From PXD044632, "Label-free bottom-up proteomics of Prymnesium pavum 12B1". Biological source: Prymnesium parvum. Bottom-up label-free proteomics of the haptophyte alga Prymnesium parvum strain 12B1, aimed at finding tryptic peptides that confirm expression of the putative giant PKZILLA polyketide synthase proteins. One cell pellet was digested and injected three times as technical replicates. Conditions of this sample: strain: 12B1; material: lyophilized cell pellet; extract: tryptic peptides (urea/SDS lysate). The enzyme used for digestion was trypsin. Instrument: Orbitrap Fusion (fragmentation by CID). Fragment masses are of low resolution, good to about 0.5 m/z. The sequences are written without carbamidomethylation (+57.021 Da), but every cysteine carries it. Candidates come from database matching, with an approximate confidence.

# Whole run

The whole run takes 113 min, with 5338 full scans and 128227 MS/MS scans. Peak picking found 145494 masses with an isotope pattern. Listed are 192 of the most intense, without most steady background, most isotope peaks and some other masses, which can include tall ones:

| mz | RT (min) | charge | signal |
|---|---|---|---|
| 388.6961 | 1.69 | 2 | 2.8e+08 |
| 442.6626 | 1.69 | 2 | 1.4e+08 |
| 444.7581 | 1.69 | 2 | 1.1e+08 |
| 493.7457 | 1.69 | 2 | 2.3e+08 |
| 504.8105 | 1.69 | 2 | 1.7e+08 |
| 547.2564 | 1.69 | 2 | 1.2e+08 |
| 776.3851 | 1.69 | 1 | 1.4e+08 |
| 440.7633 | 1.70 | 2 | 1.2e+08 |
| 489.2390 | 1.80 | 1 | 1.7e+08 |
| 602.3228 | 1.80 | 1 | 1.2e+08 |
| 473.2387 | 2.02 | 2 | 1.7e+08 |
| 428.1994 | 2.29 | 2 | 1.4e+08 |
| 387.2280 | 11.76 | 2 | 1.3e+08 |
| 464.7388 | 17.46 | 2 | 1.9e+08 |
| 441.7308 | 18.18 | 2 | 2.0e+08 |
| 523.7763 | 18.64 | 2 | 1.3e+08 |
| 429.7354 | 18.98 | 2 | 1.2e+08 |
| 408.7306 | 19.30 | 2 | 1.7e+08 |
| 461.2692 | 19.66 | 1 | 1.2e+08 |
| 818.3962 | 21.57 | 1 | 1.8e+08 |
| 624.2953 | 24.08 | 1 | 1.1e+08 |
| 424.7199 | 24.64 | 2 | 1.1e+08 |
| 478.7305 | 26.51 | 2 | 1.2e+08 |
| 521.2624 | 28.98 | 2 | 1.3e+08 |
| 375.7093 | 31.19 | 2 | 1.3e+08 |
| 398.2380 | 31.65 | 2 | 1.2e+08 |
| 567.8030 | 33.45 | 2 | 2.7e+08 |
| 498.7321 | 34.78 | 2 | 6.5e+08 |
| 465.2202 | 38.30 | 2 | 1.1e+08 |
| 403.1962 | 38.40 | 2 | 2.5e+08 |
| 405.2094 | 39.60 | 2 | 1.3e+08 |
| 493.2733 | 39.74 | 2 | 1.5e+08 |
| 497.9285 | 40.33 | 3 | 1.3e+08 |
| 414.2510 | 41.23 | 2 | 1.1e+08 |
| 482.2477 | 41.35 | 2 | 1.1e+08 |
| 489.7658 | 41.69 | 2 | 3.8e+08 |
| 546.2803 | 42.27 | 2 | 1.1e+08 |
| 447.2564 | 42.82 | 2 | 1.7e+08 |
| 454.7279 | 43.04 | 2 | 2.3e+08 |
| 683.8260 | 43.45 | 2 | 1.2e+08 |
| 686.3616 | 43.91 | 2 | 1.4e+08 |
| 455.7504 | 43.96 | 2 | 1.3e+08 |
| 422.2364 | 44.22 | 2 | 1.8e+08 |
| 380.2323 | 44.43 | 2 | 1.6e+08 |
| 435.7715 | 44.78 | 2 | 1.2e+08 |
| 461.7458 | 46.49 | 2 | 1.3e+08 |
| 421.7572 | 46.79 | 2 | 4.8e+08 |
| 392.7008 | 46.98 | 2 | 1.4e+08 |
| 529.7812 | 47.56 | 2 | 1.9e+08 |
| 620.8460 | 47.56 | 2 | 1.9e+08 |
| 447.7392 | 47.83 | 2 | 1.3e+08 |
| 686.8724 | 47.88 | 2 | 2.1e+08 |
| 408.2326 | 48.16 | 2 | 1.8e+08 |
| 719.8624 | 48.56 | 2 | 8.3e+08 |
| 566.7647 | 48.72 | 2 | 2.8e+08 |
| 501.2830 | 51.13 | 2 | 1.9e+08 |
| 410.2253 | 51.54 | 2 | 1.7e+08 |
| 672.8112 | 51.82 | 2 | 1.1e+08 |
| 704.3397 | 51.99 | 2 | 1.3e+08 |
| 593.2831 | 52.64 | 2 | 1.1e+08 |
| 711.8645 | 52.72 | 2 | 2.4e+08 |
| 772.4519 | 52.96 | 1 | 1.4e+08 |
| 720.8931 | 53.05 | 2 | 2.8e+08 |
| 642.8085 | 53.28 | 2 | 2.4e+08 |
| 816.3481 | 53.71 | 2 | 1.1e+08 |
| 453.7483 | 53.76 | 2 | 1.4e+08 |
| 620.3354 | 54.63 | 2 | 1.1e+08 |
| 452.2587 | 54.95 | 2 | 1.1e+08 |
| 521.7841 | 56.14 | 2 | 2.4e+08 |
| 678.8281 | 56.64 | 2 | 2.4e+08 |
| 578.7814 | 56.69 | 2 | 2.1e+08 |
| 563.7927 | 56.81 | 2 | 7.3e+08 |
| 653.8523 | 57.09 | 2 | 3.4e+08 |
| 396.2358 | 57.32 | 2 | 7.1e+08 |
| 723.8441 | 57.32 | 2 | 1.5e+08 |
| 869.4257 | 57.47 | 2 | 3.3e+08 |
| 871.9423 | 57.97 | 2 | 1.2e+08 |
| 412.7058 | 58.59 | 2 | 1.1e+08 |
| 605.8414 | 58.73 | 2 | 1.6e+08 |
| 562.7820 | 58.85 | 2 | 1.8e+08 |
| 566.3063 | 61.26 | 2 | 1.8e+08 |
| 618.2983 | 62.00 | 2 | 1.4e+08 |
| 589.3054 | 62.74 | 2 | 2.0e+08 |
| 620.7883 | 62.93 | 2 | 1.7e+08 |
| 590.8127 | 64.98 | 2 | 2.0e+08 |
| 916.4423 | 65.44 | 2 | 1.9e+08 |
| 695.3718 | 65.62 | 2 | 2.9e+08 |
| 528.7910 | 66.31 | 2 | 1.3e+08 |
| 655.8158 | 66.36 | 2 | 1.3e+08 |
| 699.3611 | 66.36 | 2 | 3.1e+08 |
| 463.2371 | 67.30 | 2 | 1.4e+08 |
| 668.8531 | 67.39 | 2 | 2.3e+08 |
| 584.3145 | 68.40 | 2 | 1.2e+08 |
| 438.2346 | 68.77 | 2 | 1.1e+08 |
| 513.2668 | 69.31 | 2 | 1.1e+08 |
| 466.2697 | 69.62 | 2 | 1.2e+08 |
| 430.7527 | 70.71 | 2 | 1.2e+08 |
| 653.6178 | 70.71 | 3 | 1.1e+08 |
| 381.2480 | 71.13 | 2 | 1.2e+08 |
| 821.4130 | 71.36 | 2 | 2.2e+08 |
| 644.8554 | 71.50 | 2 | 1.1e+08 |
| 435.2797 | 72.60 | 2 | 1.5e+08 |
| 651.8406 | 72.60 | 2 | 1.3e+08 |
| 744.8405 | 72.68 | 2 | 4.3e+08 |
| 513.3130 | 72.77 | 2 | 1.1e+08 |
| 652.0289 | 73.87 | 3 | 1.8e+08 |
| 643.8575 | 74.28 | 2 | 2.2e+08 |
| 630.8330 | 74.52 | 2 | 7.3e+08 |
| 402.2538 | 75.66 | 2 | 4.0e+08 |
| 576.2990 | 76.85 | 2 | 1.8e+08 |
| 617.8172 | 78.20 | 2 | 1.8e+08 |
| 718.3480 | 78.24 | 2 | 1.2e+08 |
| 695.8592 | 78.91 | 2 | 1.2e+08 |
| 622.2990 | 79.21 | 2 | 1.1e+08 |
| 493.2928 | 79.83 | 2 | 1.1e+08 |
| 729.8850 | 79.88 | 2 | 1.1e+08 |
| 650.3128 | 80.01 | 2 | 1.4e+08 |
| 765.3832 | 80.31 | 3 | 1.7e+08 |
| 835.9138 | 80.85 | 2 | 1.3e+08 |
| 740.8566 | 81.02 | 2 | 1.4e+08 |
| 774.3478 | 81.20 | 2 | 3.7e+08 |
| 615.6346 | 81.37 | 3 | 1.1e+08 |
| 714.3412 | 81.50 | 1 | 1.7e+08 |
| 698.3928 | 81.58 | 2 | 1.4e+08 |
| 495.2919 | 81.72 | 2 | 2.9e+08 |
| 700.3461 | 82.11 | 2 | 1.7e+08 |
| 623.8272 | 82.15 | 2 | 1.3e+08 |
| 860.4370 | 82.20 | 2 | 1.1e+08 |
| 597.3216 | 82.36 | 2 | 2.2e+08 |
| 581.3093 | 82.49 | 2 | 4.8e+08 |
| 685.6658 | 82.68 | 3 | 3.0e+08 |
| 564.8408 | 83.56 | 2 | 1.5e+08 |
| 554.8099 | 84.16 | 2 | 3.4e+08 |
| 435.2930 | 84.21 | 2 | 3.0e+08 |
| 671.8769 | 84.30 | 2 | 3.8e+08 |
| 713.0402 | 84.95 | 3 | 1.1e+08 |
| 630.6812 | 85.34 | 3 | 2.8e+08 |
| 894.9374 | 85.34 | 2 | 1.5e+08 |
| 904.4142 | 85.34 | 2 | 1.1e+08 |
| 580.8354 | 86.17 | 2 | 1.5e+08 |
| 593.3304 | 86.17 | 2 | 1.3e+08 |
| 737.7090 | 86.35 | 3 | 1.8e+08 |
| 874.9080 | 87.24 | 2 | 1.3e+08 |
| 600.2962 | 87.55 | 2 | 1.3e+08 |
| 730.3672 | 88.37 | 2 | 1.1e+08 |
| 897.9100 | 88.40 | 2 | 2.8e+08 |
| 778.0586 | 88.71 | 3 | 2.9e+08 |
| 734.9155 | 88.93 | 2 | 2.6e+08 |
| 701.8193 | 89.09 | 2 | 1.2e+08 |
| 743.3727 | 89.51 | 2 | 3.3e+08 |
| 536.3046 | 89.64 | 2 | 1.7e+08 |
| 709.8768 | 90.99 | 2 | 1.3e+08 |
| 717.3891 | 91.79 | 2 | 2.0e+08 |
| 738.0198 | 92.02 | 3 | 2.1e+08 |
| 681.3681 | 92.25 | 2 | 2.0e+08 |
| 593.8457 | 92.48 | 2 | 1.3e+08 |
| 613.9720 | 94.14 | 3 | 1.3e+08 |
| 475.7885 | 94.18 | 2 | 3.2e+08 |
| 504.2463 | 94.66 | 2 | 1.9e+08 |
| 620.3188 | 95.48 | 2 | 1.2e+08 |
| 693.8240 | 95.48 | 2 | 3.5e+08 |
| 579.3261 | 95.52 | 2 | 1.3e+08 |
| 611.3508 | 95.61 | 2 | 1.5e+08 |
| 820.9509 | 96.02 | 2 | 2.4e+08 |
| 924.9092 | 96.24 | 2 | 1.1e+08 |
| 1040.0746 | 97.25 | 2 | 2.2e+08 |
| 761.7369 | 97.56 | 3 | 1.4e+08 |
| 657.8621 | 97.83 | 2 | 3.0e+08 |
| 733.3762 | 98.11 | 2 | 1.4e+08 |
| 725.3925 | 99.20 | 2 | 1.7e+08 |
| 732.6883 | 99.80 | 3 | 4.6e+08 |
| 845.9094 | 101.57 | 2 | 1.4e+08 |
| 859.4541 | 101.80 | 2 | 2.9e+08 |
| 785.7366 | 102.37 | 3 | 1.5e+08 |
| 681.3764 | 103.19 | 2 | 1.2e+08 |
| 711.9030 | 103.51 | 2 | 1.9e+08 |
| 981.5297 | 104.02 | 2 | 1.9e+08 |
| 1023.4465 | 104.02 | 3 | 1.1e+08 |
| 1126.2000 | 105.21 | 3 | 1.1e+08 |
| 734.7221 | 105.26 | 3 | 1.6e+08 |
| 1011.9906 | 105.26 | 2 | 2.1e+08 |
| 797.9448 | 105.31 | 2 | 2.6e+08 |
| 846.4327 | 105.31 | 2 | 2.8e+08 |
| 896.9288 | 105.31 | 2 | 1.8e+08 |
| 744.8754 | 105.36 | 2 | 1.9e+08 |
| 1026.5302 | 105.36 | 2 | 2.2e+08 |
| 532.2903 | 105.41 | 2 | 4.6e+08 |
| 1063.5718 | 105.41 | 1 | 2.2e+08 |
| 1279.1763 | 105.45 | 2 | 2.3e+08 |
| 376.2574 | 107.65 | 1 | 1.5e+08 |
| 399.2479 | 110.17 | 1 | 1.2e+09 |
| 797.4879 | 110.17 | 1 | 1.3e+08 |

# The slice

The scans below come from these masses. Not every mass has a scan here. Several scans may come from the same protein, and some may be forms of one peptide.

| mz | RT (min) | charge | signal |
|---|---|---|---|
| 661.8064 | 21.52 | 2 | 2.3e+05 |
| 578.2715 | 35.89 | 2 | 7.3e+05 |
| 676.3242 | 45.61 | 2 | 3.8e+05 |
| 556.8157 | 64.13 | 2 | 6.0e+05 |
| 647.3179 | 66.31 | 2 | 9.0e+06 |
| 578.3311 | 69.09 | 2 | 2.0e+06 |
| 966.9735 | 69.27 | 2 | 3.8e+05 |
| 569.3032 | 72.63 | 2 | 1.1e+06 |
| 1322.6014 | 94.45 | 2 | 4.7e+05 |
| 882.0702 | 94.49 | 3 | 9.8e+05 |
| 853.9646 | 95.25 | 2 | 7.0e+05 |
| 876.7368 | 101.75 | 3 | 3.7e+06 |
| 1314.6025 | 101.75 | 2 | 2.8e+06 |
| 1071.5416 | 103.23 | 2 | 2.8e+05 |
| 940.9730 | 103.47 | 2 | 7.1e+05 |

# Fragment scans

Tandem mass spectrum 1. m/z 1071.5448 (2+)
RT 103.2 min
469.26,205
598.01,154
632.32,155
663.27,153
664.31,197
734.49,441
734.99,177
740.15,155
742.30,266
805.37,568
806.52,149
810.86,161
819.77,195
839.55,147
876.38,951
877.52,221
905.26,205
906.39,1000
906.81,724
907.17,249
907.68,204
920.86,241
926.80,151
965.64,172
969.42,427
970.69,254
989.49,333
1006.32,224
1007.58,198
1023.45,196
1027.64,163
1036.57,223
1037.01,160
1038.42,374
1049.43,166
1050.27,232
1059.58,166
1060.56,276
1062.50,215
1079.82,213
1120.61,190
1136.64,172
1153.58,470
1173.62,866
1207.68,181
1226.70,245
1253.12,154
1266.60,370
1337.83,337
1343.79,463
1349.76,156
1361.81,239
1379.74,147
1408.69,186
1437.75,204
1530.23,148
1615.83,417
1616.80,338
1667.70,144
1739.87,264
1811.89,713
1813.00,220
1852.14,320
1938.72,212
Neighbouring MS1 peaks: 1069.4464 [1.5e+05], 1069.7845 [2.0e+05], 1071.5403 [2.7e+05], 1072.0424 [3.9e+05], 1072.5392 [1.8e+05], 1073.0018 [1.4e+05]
Peak identities: {"663.27": "y7", "734.49": "y8 +A", "805.37": "y9 +A", "876.38": "y10 +A", "989.49": "y11 +L", "1060.56": "y12 +A", "1173.62": "y13 +L", "1343.79": "y15 +GL", "1615.83": "y18 +SQG", "1811.89": "y20 +PV", "906.39": "y20^2", "742.30": "b7", "969.42": "b10 +GGL", "1153.58": "b12 +LA", "1266.60": "b13 +L", "1337.83": "b14 +A", "1408.69": "b15 +A", "1852.14": "b20", "1938.72": "b21 +S", "839.55": "b9-NH3", "1136.64": "b12-NH3", "1062.50": "p-H2O^2", "806.52": "y9 iso1", "877.52": "y10 iso1", "1616.80": "y18 iso1", "1813.00": "y20 iso1"}
Best match: ACVPVSQGGLLALAAADDAASGK, probability 0.99

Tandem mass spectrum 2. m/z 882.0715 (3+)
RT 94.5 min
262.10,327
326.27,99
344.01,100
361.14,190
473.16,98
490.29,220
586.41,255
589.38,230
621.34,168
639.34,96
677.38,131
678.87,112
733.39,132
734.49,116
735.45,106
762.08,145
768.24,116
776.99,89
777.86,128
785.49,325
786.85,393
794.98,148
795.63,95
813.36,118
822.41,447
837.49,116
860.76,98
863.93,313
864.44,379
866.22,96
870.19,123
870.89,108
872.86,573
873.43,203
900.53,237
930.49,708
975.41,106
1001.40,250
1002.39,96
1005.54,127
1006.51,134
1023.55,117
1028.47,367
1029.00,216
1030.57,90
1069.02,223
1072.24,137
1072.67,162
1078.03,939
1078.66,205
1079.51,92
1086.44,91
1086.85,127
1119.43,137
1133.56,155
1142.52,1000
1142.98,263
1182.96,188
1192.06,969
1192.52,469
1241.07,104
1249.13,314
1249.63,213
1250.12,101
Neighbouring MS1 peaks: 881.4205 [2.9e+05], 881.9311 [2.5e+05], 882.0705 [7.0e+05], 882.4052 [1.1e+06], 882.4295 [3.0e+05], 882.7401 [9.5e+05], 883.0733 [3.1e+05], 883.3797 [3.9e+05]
Peak identities: {"262.10": "y2 +NE", "361.14": "y3 +V", "490.29": "y4 +E", "589.38": "y5 +V", "785.49": "y7 +PV", "900.53": "y8 +D", "1001.40": "y9 +T", "1072.67": "y10 +A", "1086.85": "y20^2", "1023.55": "b9", "621.34": "b11^2 +AF", "678.87": "b12^2 +D", "786.85": "b14^2 +SE", "822.41": "b15^2 +A", "872.86": "b16^2 +T", "930.49": "b17^2 +D", "1028.47": "b19^2 +PV", "1078.03": "b20^2 +V", "1142.52": "b21^2 +E", "1192.06": "b22^2 +V", "1249.13": "b23^2 +N", "1005.54": "b9-H2O", "1006.51": "b9-NH3", "863.93": "b16-H2O^2", "1133.56": "b21-H2O^2", "473.16": "b4 or y4-NH3", "1002.39": "y9 iso1"}
Best match: EM(+15.99)PVHISNVAFDSEATDPVVEVNE, probability 0.99

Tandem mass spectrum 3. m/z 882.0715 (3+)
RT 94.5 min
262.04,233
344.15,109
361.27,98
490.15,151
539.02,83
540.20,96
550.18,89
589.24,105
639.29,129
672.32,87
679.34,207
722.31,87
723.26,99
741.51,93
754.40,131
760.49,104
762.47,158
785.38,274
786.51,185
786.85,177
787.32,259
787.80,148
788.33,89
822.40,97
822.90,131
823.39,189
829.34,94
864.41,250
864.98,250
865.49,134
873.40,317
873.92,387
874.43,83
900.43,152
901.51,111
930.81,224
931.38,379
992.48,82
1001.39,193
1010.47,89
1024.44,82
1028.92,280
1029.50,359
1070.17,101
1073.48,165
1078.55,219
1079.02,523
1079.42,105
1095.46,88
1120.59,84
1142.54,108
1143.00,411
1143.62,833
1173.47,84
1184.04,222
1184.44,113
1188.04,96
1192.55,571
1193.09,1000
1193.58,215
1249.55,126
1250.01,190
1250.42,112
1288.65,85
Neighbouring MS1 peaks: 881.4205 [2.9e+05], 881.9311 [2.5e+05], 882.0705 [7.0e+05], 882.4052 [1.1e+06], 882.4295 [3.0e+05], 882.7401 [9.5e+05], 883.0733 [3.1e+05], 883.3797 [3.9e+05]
Same precursor as scan 2 and at about the same time. Shared peaks include that scan's b22^2, y2, y3, y4, y5, y7, y8 and y9.
Peak identities: {"262.04": "y2 +NE", "361.27": "y3 +V", "490.15": "y4 +E", "589.24": "y5 +V", "785.38": "y7 +PV", "900.43": "y8 +D", "1001.39": "y9 +T", "1288.65": "y12 +SEA", "723.26": "b6", "722.31": "b13^2", "787.32": "b14^2 +E", "822.40": "b15^2 +A", "930.81": "b17^2 +TD", "1028.92": "b19^2 +PV", "1143.00": "b21^2 +VE", "1192.55": "b22^2 +V", "344.15": "y3-NH3", "1184.44": "y22^2 or y11-NH3", "901.51": "y8 iso1"}
Best match: EM(+15.99)PVHISNVAFDSEATDPVVEVNE, probability 0.99

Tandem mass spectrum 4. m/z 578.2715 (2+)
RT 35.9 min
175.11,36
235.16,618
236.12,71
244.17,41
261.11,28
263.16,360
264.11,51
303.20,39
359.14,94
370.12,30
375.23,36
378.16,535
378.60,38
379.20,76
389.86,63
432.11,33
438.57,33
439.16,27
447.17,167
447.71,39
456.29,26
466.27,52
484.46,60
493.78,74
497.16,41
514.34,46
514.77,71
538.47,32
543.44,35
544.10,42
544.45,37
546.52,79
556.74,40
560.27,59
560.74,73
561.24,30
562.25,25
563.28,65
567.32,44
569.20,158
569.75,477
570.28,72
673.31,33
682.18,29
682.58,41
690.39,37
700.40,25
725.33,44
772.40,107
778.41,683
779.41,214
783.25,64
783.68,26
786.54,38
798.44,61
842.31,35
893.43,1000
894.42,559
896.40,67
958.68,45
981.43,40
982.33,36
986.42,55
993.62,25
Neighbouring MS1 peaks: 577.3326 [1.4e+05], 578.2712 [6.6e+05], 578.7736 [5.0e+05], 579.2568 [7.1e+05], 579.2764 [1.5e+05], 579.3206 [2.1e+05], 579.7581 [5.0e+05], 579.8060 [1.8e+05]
Peak identities: {"175.11": "y1 +R", "303.20": "y2 +Q", "466.27": "y3 +Y", "567.32": "y4 +T", "778.41": "y6 +PN", "893.43": "y7 +D", "263.16": "b2 +YV", "378.16": "b3 +D", "690.39": "b6 +PNT", "981.43": "b8 +YQ", "673.31": "b6-NH3", "235.16": "a2", "447.17": "y7^2 or a4", "569.75": "p-H2O^2", "779.41": "y6 iso1", "894.42": "y7 iso1"}
Best match: YVDPNTYQR, probability 0.99

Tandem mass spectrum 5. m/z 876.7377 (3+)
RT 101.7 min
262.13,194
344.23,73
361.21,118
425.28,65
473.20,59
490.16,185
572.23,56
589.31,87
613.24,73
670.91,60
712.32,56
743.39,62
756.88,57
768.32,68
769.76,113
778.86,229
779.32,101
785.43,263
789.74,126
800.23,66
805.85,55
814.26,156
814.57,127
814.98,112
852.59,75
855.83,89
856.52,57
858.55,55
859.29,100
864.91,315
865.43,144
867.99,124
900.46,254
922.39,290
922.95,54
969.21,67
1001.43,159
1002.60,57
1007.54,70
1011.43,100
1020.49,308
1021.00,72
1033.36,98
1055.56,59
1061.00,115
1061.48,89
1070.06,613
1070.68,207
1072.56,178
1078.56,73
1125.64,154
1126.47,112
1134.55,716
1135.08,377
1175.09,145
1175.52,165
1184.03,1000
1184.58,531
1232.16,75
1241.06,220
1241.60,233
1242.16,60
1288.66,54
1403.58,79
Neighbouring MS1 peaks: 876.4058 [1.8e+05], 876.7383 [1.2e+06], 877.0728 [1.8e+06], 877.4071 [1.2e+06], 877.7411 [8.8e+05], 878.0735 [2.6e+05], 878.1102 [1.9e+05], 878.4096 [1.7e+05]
Compared with scan 2, the neutral mass is about 16.00 Da lighter. The peaks in common include scan 2's y2, y3, y4, y5, y7, y8, y9 and y10. Moved by the same mass, divided by the ion's charge: that scan's b9 to 1007.54, b11^2 to 613.24, b12^2 to 670.91, b14^2 to 778.86, b15^2 to 814.26.
Peak identities: {"262.13": "y2 +NE", "361.21": "y3 +V", "490.16": "y4 +E", "589.31": "y5 +V", "785.43": "y7 +PV", "900.46": "y8 +D", "1001.43": "y9 +T", "1072.56": "y10 +A", "1288.66": "y12 +SE", "1403.58": "y13 +D", "1007.54": "b9", "1078.56": "b10 +A", "613.24": "b11^2 +F", "670.91": "b12^2 +D", "778.86": "b14^2 +SE", "814.26": "b15^2 +A", "864.91": "b16^2 +T", "922.39": "b17^2 +D", "1020.49": "b19^2 +PV", "1070.06": "b20^2 +V", "1134.55": "b21^2 +E", "1184.03": "b22^2 +V", "344.23": "y3-NH3", "473.20": "y4-NH3", "572.23": "y5-NH3", "768.32": "y7-NH3", "1055.56": "y10-NH3", "855.83": "b16-H2O^2", "1011.43": "b19-H2O^2", "1061.00": "b20-H2O^2", "1125.64": "b21-H2O^2", "1175.09": "b22-H2O^2", "1232.16": "b23-H2O^2", "1241.06": "b23^2 or y23-H2O^2", "1002.60": "y9 iso1"}
Best match: EMPVHISNVAFDSEATDPVVEVNE, probability 0.99

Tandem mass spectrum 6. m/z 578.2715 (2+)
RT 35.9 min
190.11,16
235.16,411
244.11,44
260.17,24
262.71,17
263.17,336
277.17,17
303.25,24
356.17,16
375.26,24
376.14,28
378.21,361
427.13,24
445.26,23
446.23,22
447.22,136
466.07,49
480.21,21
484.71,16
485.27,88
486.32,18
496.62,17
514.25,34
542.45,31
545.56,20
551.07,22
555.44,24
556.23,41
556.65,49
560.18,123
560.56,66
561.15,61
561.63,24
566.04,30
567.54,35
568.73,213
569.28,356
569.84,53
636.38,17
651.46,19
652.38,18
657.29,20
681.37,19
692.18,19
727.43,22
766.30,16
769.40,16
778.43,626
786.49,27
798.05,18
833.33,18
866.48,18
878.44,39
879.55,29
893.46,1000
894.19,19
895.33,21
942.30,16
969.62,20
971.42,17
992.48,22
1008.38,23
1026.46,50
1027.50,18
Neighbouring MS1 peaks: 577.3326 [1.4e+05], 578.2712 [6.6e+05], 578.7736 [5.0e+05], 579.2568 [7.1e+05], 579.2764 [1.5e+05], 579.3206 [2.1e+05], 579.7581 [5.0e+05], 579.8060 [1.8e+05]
Same precursor as scan 4 and at about the same time. Shared peaks include that scan's b2, b3, y2, y6 and y7.
Peak identities: {"303.25": "y2 +QR", "778.43": "y6", "893.46": "y7 +D", "992.48": "y8 +V", "263.17": "b2 +YV", "378.21": "b3 +D", "235.16": "a2", "447.22": "y7^2 or a4", "569.28": "p-H2O^2"}
Best match: YVDPNTYQR, probability 0.99

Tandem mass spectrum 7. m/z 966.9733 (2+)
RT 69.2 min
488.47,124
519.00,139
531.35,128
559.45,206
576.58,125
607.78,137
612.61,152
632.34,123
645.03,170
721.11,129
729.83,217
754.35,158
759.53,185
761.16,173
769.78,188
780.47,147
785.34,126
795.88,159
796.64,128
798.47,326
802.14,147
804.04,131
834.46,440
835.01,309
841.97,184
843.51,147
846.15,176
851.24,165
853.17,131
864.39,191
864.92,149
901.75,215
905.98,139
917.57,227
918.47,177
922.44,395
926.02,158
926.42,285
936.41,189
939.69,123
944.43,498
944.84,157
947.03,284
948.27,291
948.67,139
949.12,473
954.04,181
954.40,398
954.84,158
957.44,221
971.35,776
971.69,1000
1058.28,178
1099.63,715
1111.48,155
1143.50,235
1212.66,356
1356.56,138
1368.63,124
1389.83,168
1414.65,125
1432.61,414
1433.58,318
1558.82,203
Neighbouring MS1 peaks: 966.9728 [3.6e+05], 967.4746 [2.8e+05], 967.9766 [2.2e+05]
Peak identities: {"488.47": "y5", "559.45": "y6 +A", "759.53": "y8 +SL", "971.69": "y10 +PD", "1099.63": "y11 +Q", "1212.66": "y12 +L", "834.46": "b9", "1558.82": "b16", "944.43": "b10-H2O"}
Best match: SSGATDTTLQPDSLAINGGK, probability 0.90

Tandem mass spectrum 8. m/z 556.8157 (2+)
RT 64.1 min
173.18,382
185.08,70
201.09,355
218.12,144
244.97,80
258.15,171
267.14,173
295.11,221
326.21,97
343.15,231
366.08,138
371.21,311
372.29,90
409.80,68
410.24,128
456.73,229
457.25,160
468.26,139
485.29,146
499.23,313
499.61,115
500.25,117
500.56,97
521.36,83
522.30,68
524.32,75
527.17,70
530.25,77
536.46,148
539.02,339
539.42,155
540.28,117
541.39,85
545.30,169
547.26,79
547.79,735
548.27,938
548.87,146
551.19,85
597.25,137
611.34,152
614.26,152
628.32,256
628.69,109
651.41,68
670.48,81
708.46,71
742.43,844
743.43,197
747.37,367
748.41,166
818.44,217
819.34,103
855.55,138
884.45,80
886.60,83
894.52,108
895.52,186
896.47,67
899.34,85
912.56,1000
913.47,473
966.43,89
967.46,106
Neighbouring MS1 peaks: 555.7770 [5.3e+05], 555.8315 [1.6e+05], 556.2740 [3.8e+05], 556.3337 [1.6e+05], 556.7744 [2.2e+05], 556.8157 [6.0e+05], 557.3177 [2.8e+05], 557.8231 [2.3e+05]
Peak identities: {"218.12": "y2 +AK", "499.23": "y5 +PAL", "628.32": "y6 +E", "742.43": "y7 +N", "855.55": "y8 +L", "912.56": "y9 +G", "456.73": "y9^2", "201.09": "b2 +SL", "258.15": "b3 +G", "371.21": "b4 +L", "485.29": "b5 +N", "614.26": "b6 +E", "895.52": "b9 +PAL", "966.43": "b10 +A", "611.34": "y6-NH3", "894.52": "y9-H2O", "468.26": "b5-NH3", "597.25": "b6-NH3", "173.18": "a2", "343.15": "a4", "548.27": "p-H2O^2", "372.29": "b4 iso1", "743.43": "y7 iso1", "896.47": "b9 iso1", "913.47": "y9 iso1"}
Best match: SLGLNEPALAK, probability 0.99

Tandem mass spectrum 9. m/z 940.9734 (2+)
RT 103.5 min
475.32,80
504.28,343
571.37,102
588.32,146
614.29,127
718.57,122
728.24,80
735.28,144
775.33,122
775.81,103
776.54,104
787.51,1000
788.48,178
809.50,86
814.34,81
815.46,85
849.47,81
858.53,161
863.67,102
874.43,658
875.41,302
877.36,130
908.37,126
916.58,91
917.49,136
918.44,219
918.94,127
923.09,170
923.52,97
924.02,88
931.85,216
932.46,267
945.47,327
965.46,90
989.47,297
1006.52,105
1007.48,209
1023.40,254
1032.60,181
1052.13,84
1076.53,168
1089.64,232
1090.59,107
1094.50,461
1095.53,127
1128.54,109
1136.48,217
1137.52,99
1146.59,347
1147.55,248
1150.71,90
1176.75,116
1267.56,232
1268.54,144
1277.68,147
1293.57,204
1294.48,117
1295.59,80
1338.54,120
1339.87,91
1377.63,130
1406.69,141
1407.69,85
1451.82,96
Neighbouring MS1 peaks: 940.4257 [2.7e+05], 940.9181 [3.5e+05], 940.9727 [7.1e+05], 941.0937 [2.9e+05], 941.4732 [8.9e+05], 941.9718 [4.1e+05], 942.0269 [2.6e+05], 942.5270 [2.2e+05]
Peak identities: {"504.28": "y4", "787.51": "y7 +PSV", "874.43": "y8 +S", "945.47": "y9 +A", "1032.60": "y10 +S", "1089.64": "y11 +G", "1146.59": "y12 +G", "1293.57": "y13 +F", "1406.69": "y14 +L", "475.32": "b5", "588.32": "b6 +L", "735.28": "b7 +F", "849.47": "b9 +GG", "1007.48": "b11 +SA", "1094.50": "b12 +S", "1377.63": "b15 +PSV", "1128.54": "y12-H2O", "571.37": "b6-NH3", "775.33": "b8-NH3", "918.44": "b10-H2O", "989.47": "b11-H2O", "1076.53": "b12-H2O", "931.85": "p-H2O^2", "788.48": "y7 iso1", "875.41": "y8 iso1", "1090.59": "y11 iso1", "1095.53": "b12 iso1", "1147.55": "y12 iso1", "1294.48": "y13 iso1", "1407.69": "y14 iso1"}
Best match: NAAFALFGGSASPSVSELR, probability 0.99

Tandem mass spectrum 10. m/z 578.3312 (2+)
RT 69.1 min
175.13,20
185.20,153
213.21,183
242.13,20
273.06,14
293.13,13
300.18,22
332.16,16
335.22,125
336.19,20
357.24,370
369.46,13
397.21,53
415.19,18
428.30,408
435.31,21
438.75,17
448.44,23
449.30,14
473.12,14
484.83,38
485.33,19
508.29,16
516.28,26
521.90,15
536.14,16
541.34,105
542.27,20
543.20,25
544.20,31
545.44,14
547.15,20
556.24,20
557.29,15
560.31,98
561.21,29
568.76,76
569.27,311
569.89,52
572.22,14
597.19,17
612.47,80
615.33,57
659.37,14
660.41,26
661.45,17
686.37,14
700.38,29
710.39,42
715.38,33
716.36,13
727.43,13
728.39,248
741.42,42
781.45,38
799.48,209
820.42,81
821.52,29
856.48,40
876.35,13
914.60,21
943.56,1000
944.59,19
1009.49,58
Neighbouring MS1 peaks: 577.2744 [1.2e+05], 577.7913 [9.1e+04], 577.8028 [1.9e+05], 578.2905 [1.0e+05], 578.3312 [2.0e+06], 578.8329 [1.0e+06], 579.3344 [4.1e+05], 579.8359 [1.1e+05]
Peak identities: {"357.24": "y3 +PLK", "428.30": "y4 +A", "541.34": "y5 +L", "612.47": "y6 +A", "741.42": "y7 +E", "856.48": "y8 +D", "943.56": "y9 +S", "213.21": "b2 +LV", "300.18": "b3 +S", "544.20": "b5 +DE", "615.33": "b6 +A", "728.39": "b7 +L", "799.48": "b8 +A", "1009.49": "b10 +PL", "242.13": "y2-H2O", "397.21": "b4-H2O", "710.39": "b7-H2O", "781.45": "b8-H2O", "185.20": "a2", "516.28": "a5", "700.38": "a7", "569.27": "p-H2O^2", "542.27": "y5 iso1", "944.59": "y9 iso1"}
Best match: LVSDEALAPLK, probability 0.99

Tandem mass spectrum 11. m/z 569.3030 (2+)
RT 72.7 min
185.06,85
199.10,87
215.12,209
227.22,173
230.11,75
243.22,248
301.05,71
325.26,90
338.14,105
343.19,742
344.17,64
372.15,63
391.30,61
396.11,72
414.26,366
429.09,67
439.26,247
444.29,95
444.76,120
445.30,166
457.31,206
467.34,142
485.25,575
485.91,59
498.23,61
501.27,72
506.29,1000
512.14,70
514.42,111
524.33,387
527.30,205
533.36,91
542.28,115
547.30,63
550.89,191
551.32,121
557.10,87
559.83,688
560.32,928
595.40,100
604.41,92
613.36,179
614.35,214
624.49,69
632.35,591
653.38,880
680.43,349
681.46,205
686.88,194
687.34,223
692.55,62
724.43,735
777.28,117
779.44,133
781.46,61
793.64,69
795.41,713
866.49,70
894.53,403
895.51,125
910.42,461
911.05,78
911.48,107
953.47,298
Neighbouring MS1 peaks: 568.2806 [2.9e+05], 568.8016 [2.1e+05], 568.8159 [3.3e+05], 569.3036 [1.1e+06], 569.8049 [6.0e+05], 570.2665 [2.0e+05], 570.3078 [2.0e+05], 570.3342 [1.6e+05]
Peak identities: {"506.29": "y4", "653.38": "y5 +F", "724.43": "y6 +A", "795.41": "y7 +A", "866.49": "y8 +A", "953.47": "y9 +S", "185.06": "b2 +AI", "414.26": "b5 +SAA", "485.25": "b6 +A", "632.35": "b7 +F", "396.11": "b5-H2O", "467.34": "b6-H2O", "614.35": "b7-H2O", "457.31": "a6", "325.26": "b4-H2O or y3-H2O", "343.19": "y3 or b4", "560.32": "p-H2O^2"}
Best match: AISAAAFYPAR, probability 0.99

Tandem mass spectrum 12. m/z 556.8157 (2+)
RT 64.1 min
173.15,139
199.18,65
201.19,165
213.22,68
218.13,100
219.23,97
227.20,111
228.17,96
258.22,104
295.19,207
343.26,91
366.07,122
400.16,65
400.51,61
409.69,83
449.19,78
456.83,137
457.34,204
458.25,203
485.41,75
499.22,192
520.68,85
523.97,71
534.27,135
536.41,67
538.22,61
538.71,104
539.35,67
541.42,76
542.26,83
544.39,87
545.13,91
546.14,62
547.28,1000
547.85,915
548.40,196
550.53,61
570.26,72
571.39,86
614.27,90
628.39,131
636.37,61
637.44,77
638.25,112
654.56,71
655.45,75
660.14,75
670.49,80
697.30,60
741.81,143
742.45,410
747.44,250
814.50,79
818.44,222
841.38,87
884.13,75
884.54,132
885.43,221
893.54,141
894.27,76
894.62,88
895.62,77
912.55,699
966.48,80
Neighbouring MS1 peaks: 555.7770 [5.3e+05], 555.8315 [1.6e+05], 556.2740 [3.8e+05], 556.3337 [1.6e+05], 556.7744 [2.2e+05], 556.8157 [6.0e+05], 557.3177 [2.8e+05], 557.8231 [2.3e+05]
The same precursor as scan 8 and at about the same time. The peaks in common include scan 8's b6, b10, y2, y5, y6, y7, y9 and y9^2.
Peak identities: {"218.13": "y2 +AK", "499.22": "y5 +PAL", "628.39": "y6 +E", "742.45": "y7 +N", "912.55": "y9 +GL", "456.83": "y9^2", "201.19": "b2 +SL", "258.22": "b3 +G", "485.41": "b5 +LN", "614.27": "b6 +E", "966.48": "b10", "173.15": "a2", "343.26": "a4", "547.85": "p-H2O^2"}
Best match: SLGLNEPALAK, probability 0.99

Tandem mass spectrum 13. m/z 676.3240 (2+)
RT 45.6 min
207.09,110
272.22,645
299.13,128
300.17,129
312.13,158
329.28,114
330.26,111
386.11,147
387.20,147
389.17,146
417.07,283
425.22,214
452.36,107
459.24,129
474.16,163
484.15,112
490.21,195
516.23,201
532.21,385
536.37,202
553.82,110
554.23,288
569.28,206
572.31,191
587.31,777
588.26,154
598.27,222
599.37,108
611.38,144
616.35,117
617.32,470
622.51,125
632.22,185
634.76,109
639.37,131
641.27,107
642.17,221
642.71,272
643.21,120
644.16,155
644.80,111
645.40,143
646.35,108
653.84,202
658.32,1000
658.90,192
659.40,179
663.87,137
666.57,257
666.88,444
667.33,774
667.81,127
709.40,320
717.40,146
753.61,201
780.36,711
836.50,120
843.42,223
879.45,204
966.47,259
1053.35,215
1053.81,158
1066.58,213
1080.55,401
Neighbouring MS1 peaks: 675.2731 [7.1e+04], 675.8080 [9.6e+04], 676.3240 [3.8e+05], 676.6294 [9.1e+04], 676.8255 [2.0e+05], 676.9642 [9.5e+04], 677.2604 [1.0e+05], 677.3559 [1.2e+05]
Peak identities: {"272.22": "y2 +PR", "387.20": "y3 +D", "516.23": "y4 +E", "617.32": "y5 +T", "780.36": "y6 +Y", "879.45": "y7 +V", "966.47": "y8 +S", "598.27": "y11^2 +AAS", "299.13": "b4", "386.11": "b5 +S", "572.31": "b7 +SV", "836.50": "b9 +YT", "1080.55": "b11 +ED", "717.40": "b8-H2O", "667.33": "p-H2O^2"}
Best match: GVAASSVYTEDPR, probability 0.99

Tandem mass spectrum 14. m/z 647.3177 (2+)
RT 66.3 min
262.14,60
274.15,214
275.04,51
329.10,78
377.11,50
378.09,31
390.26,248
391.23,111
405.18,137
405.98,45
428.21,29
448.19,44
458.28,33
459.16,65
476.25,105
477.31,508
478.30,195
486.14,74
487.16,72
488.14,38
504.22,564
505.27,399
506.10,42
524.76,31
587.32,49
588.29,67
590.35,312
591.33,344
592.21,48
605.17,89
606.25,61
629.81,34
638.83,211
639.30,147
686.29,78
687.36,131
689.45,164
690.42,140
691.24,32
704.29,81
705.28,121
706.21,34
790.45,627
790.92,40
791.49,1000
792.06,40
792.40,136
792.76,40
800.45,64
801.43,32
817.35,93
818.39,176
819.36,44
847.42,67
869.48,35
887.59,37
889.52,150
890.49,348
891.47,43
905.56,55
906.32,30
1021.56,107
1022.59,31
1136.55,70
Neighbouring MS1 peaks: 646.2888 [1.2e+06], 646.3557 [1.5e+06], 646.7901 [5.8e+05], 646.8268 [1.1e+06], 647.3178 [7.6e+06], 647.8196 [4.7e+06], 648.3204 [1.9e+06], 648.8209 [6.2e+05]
Peak identities: {"262.14": "y2 +DK", "390.26": "y4 +GA", "477.31": "y5 +S", "590.35": "y6 +I", "689.45": "y7 +V", "790.45": "y8 +T", "889.52": "y9 +V", "274.15": "b3 +TGD", "405.18": "b4 +M", "504.22": "b5 +V", "605.17": "b6 +T", "704.29": "b7 +V", "817.35": "b8 +I", "459.16": "y5-H2O", "486.14": "b5-H2O", "587.32": "b6-H2O", "686.29": "b7-H2O", "377.11": "a4", "476.25": "a5", "639.30": "p-NH3^2", "405.98": "b4 iso1", "478.30": "y5 iso1"}
Best match: TGDMVTVISGADK, probability 0.99

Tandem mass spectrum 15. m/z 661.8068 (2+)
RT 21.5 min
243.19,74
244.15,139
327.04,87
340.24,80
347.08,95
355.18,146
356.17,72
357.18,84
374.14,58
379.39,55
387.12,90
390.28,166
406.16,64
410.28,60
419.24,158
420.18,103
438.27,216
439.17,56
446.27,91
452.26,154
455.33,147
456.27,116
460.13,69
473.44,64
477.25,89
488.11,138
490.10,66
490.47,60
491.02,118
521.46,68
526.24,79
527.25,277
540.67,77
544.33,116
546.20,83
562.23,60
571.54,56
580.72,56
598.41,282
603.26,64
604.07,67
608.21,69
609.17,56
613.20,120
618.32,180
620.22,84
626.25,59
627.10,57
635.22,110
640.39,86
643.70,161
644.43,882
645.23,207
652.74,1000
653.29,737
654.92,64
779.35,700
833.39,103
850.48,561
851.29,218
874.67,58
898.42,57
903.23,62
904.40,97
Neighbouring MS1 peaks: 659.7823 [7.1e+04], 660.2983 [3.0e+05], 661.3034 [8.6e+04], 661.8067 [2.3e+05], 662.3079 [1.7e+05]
Peak identities: {"390.28": "y4", "521.46": "y5 +M", "608.21": "y6 +S", "779.35": "y9 +GGG", "850.48": "y10 +A", "374.14": "b4", "473.44": "b5 +V", "544.33": "b6 +A", "833.39": "y10-NH3", "357.18": "b4-NH3", "455.33": "b5-H2O", "526.24": "b6-H2O", "527.25": "b6-NH3", "640.39": "b8-H2O", "652.74": "p-H2O^2", "851.29": "y10 iso1"}
Best match: QASSVAGGGSMGSAR, probability 0.99

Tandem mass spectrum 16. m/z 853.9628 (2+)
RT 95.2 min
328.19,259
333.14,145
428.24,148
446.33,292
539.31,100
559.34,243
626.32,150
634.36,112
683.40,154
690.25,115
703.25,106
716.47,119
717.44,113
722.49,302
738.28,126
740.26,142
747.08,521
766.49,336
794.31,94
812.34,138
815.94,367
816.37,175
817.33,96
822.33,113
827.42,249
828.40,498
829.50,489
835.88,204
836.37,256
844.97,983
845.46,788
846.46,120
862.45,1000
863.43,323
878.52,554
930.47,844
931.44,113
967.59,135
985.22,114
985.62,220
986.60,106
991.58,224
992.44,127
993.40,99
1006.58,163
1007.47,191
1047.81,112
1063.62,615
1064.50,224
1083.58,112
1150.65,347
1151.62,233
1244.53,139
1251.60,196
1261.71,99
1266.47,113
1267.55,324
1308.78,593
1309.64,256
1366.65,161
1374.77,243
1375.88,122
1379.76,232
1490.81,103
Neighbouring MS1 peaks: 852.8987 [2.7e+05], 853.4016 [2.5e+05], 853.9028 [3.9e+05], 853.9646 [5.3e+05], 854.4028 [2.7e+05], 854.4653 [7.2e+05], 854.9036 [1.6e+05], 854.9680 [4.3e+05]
Peak identities: {"333.14": "y3 +DAK", "446.33": "y4 +L", "559.34": "y5 +L", "722.49": "y6 +Y", "1006.58": "y9 +GNI", "1063.62": "y10 +G", "1150.65": "y11 +S", "1251.60": "y12 +T", "1308.78": "y13 +G", "1379.76": "y14 +A", "747.08": "y15^2 +L", "328.19": "b3 +TLL", "985.62": "b11", "1261.71": "b13 +YL", "1374.77": "b14 +L", "539.31": "b6-H2O", "683.40": "b8-H2O", "967.59": "b11-H2O", "428.24": "y4-H2O or a5", "626.32": "b7-H2O or y12^2", "844.97": "p-H2O^2", "986.60": "b11 iso1", "1064.50": "y10 iso1", "1151.62": "y11 iso1", "1309.64": "y13 iso1", "1375.88": "b14 iso1"}
Best match: TLLAGTSGGNIYLLDAK, probability 0.99

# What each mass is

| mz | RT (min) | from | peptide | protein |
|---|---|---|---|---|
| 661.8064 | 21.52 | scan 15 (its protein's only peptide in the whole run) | QASSVAGGGSMGSAR | Uncharacterized protein (A0AB34JFS3) (rests on one peptide) |
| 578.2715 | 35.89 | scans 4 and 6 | YVDPNTYQR | Cilia-and flagella-associated protein 96 (A0AB34JRN5) |
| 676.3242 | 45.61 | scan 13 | GVAASSVYTEDPR | Cilia-and flagella-associated protein 96 (A0AB34JRN5) |
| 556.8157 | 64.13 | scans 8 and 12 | SLGLNEPALAK | Protein kinase domain-containing protein (A0AB34K338) |
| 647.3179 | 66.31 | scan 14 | TGDMVTVISGADK | KOW domain-containing protein (A0AB34IRV6) |
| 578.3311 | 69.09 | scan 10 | LVSDEALAPLK | Lipocalin/cytosolic fatty-acid binding domain-containing protein (A0AB34IN92) |
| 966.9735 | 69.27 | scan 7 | SSGATDTTLQPDSLAINGGK | Uncharacterized protein (A0AB34IT06) |
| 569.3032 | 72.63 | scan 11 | AISAAAFYPAR | Cilia-and flagella-associated protein 96 (A0AB34JRN5) |
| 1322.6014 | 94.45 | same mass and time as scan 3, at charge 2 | EM(+15.99)PVHISNVAFDSEATDPVVEVNE | KOW domain-containing protein (A0AB34IRV6) |
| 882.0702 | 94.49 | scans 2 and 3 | EM(+15.99)PVHISNVAFDSEATDPVVEVNE | KOW domain-containing protein (A0AB34IRV6) |
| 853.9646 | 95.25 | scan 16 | TLLAGTSGGNIYLLDAK | Uncharacterized protein (A0AB34IT06) |
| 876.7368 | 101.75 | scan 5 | EMPVHISNVAFDSEATDPVVEVNE | KOW domain-containing protein (A0AB34IRV6) |
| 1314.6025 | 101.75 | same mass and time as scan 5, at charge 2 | EMPVHISNVAFDSEATDPVVEVNE | KOW domain-containing protein (A0AB34IRV6) |
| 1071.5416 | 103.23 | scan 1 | ACVPVSQGGLLALAAADDAASGK | Uncharacterized protein (A0AB34IT06) |
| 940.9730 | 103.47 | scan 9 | NAAFALFGGSASPSVSELR | Protein kinase domain-containing protein (A0AB34K338) |

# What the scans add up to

- Scans 1, 7 and 16: 3 peptides of Uncharacterized protein (AB1Y20_008400, A0AB34IT06). These scans cover residues 259-281, 326-342 and 409-428 of its 675 residues.
- Scans 2, 3, 5 and 14: 2 peptides of KOW domain-containing protein (AB1Y20_008694, A0AB34IRV6). These scans cover residues 40-52 and 95-118 of its 118 residues.
- Scans 4, 6, 11 and 13: 3 peptides of Cilia-and flagella-associated protein 96 (AB1Y20_019646, A0AB34JRN5). These scans cover residues 76-84, 232-244 and 257-267 of its 333 residues.
- Scans 8, 9 and 12: 2 peptides of Protein kinase domain-containing protein (AB1Y20_009974, A0AB34K338). These scans cover residues 313-323 and 377-395 of its 610 residues.